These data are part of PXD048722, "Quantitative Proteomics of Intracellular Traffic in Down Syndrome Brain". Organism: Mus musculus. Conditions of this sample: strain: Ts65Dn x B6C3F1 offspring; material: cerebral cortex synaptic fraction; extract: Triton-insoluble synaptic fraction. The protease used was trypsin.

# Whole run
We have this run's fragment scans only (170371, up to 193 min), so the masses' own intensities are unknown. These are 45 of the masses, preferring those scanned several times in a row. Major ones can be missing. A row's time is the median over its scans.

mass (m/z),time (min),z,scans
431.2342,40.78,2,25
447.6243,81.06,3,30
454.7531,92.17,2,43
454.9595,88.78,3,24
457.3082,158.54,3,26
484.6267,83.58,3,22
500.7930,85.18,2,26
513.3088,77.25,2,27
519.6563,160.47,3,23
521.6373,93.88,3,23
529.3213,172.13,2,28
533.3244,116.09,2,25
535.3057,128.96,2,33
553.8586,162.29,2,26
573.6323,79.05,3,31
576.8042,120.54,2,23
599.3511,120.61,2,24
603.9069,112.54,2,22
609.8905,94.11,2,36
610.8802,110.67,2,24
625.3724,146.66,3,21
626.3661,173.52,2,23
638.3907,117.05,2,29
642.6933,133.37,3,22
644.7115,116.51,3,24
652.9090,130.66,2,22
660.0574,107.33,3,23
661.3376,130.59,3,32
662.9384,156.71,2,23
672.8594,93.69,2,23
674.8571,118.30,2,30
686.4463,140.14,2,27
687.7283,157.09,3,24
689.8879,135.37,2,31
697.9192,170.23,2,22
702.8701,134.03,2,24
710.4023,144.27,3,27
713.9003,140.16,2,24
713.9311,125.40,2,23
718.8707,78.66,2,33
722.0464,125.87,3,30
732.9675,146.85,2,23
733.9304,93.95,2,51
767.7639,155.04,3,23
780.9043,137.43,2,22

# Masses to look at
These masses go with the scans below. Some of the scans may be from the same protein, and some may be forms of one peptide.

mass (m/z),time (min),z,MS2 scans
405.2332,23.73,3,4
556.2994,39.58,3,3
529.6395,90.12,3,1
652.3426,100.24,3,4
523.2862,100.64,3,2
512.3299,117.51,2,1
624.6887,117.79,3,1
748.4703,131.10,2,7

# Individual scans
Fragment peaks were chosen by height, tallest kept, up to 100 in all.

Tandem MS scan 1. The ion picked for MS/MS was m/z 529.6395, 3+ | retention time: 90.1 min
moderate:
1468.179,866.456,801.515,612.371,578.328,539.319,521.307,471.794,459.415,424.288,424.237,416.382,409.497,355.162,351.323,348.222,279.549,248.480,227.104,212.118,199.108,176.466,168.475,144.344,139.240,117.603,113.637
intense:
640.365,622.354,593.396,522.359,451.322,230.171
Hits:
  (tmtpro)-FSTPEQAAK(tmtpro), 0.99
Explained peaks:
b3	640.365
y1	451.322
b3-H2O	622.354
y2	522.359
y3	593.396
b2	539.319
b5	866.456
PE internal	227.104
PEQ internal	355.162
TP internal	199.108
a3	612.371
a1	424.288
b2-H2O	521.307

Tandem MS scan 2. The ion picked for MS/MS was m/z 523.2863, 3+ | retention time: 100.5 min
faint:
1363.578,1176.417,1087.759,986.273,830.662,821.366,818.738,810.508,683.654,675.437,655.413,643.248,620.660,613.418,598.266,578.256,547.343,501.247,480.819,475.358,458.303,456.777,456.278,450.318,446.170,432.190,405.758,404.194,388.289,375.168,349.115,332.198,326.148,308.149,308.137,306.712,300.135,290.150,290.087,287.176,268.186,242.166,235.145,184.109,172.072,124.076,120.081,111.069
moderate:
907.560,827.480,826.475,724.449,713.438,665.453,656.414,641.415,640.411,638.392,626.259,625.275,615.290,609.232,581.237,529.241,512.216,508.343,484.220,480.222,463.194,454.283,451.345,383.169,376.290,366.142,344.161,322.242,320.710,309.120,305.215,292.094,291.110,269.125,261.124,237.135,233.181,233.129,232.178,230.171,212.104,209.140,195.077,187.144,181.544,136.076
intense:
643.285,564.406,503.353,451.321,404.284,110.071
Hits:
  NPNGPYPYTLK(tmtpro), 0.99
Explained peaks:
y1	451.321
b6	643.285
y2	564.406
b6-NH3	626.259
immonium Y	136.076
whole tag	305.215
y3	665.453
PNG internal	269.125
b2	212.104
b2-NH3	195.077
a6	615.290
y5-H2O^2	454.283
y5-H2O	907.560
PNGPY internal	529.241
b5-NH3	463.194
b4-NH3	366.142
b6-H2O	625.275
b3-NH3	309.120
b5	480.222
b4	383.169
y4-H2O	810.508
NGPY internal	432.190
b3-H2O	308.137
y4-H2O^2	405.758
b3	326.148
a2	184.109

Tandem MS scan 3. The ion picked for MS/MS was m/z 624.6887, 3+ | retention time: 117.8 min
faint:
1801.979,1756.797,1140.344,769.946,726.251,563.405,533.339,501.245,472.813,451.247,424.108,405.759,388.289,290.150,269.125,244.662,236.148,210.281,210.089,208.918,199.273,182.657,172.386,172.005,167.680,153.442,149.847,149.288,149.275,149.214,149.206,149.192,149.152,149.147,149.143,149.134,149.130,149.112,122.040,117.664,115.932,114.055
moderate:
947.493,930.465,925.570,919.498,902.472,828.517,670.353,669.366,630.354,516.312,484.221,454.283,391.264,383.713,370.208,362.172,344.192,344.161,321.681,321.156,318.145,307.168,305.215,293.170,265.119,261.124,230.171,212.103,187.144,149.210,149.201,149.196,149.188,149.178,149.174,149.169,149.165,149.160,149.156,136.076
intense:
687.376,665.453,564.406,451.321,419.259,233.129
Compared with scan 2, the neutral mass is about 304.21 Da heavier. The peaks in common include that scan's y1, y2 and y3. Moved by the same mass: scan 2's b2 to 516.312, b3 to 630.354, b4 to 687.376, b6 to 947.493.
Hits:
  (tmtpro)-NPNGPYPYTLK(tmtpro), 0.99
Explained peaks:
b1	419.259
PY-CO internal	233.129
y1	451.321
b4	687.376
y3	665.453
y2	564.406
PY internal	261.124
y5	925.570
y4	828.517
b6	947.493
PYT-H2O internal	344.161
whole tag	305.215
immonium Y	136.076
b3	630.354
a6	919.498
b4-H2O	669.366
a1	391.264
PYT internal	362.172
b6-NH3	930.465
b4-NH3	670.353
GPY internal	318.145
PN internal	212.103
YT internal	265.119
b2	516.312
y5-H2O^2	454.283
PNG internal	269.125
y4-H2O^2	405.759

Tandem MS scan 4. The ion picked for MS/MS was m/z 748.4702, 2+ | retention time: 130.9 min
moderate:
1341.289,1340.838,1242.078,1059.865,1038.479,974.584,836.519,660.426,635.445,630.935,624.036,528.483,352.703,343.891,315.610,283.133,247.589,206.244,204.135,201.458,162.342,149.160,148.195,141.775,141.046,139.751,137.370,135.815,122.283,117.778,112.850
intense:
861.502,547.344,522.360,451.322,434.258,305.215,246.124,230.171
Hits:
  (tmtpro)-EIISNLAK(tmtpro), 0.99
Explained peaks:
b1	434.258
b2	547.344
b5	861.502
y1	451.322
whole tag	305.215
y2	522.360
b3	660.426
y5	836.519
b6	974.584
y3	635.445

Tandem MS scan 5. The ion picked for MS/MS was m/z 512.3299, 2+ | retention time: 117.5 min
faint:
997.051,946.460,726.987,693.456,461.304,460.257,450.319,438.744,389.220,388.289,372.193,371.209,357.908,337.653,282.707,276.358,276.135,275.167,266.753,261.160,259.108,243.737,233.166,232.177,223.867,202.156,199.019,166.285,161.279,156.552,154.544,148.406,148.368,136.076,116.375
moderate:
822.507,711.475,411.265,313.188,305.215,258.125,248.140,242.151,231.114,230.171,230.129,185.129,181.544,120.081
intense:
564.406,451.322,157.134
Hits:
  GLAAFLK(tmtpro), 0.85
Explained peaks:
y1	451.322
LA-CO internal	157.134
y2	564.406
y3	711.475
LA internal	185.129
b4	313.188
b3	242.151
immonium F	120.081
whole tag	305.215
FL-CO internal	233.166
FL internal	261.160
b5	460.257

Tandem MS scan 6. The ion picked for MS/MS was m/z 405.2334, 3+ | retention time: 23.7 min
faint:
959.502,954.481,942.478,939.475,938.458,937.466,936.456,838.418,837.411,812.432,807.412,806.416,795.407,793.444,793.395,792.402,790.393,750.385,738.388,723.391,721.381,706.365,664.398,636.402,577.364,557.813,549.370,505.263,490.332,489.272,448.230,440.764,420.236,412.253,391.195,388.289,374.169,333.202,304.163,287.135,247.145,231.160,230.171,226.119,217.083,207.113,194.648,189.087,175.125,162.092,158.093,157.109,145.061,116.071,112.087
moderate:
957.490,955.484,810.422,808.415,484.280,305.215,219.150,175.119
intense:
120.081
Hits:
  VFSGK(tmtpro)SER, 0.99
Explained peaks:
immonium F	120.081
a2	219.150
y1	175.119
y6^2	484.280
whole tag	305.215
y1-NH3	158.093
b4	391.195
SE internal	217.083
b2	247.145
y2	304.163
SGK(tmtpro) internal	577.364
y7^2	557.813
y5^2	440.764
b5^2	412.253
y1-H2O	157.109
SE-CO internal	189.087
immonium R-NH3	112.087
SG internal	145.061
GK(tmtpro) internal	490.332
y3-NH3	374.169
SGK(tmtpro)S internal	664.398
y2-NH3	287.135

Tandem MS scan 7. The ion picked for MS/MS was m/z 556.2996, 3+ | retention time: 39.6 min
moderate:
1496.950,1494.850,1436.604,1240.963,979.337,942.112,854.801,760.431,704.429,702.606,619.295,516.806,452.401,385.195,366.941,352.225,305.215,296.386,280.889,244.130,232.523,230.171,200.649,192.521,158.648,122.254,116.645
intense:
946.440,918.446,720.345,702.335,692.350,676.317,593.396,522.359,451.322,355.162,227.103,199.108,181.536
Relative to scan 1, the neutral mass is about 79.98 Da heavier. Recurring here: scan 1's y1, y2 and y3. Moved by the same mass: scan 1's b2 to 619.295 (b5 here), b3 to 720.345 (b6 here), b5 to 946.440 (b8 here).
Hits:
  NNRFSTPEQAAK(tmtpro), 0.99
Explained peaks:
b6	720.345
y1	451.322
y2	522.359
a6	692.350
a8	918.446
b8	946.440
y3	593.396
TP internal	199.108
b6-H2O	702.335
PE internal	227.103
PEQ internal	355.162
b3	385.195
b5	619.295
whole tag	305.215
y4-NH3	704.429

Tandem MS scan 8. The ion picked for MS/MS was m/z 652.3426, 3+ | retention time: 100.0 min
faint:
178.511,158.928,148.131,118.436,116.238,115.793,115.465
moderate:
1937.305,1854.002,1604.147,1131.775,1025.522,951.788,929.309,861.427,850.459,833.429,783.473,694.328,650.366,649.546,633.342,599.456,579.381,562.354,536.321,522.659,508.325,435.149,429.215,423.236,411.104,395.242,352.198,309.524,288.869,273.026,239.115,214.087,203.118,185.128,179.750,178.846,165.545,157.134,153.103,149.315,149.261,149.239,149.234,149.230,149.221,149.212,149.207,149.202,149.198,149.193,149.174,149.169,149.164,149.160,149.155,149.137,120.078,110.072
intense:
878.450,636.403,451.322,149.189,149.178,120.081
Hits:
  AITHLNNNFM(ox)FGQK(tmtpro), 0.99
Explained peaks:
immonium F	120.081
y1	451.322
y3	636.403
b8	878.450
a2	157.134
TH internal	239.115
b4	423.236
immonium H	110.072
y2	579.381
a4	395.242
b5	536.321
y4	783.473
b9	1025.522
b6	650.366
b8-NH3	861.427
b4-H2O^2	203.118
y2-NH3	562.354
ITH internal	352.198
a8	850.459
a5	508.325
b2	185.128
b6-NH3	633.342

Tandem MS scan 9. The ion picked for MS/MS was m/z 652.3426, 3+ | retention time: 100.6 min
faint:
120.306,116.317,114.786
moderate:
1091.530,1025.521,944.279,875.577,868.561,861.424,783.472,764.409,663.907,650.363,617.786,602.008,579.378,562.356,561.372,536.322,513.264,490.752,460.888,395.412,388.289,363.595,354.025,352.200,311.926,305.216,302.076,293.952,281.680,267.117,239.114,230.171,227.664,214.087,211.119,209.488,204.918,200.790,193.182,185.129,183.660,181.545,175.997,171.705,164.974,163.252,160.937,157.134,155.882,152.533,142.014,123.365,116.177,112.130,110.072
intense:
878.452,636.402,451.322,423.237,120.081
Same precursor as scan 8. Recurring here: scan 8's b5, b6, b8, b9, y1, y2, y3 and y4.
Hits:
  AITHLNNNFM(ox)FGQK(tmtpro), 0.99
Explained peaks:
immonium F	120.081
y1	451.322
y3	636.402
b8	878.452
b4	423.237
b7	764.409
y4	783.472
b9	1025.521
b5	536.322
b6	650.363
whole tag	305.216
ITH internal	352.200
immonium H	110.072
TH internal	239.114
b9^2	513.264
a2	157.134
b8-NH3	861.424
y2-NH3	562.356
y2-NH3^2	281.680
y2-H2O	561.372
y2	579.378
b2	185.129
TH-CO internal	211.119

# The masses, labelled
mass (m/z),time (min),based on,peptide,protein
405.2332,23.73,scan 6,VFSGK(tmtpro)SER,Hnrnpl
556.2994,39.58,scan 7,NNRFSTPEQAAK(tmtpro),Hnrnpl
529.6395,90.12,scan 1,(tmtpro)-FSTPEQAAK(tmtpro),Hnrnpl
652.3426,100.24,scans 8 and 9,AITHLNNNFM(ox)FGQK(tmtpro),Hnrnpl
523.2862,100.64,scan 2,NPNGPYPYTLK(tmtpro),Hnrnpl
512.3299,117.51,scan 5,GLAAFLK(tmtpro),Sf3b1
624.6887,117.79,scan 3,(tmtpro)-NPNGPYPYTLK(tmtpro),Hnrnpl
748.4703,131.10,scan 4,(tmtpro)-EIISNLAK(tmtpro),Sf3b1

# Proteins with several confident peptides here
- Scans 1, 2, 3, 6, 7, 8 and 9: 5 peptides of Heterogeneous nuclear ribonucleoprotein L (Hnrnpl, Q8R081). These scans cover residues 432-445, 479-490, 531-538 and 566-576 of its 586 residues.
- Scans 4 and 5: 2 peptides of Splicing factor 3B subunit 1 (Sf3b1, Q99NB9). These scans cover residues 595-602 and 742-748 of its 1304 residues.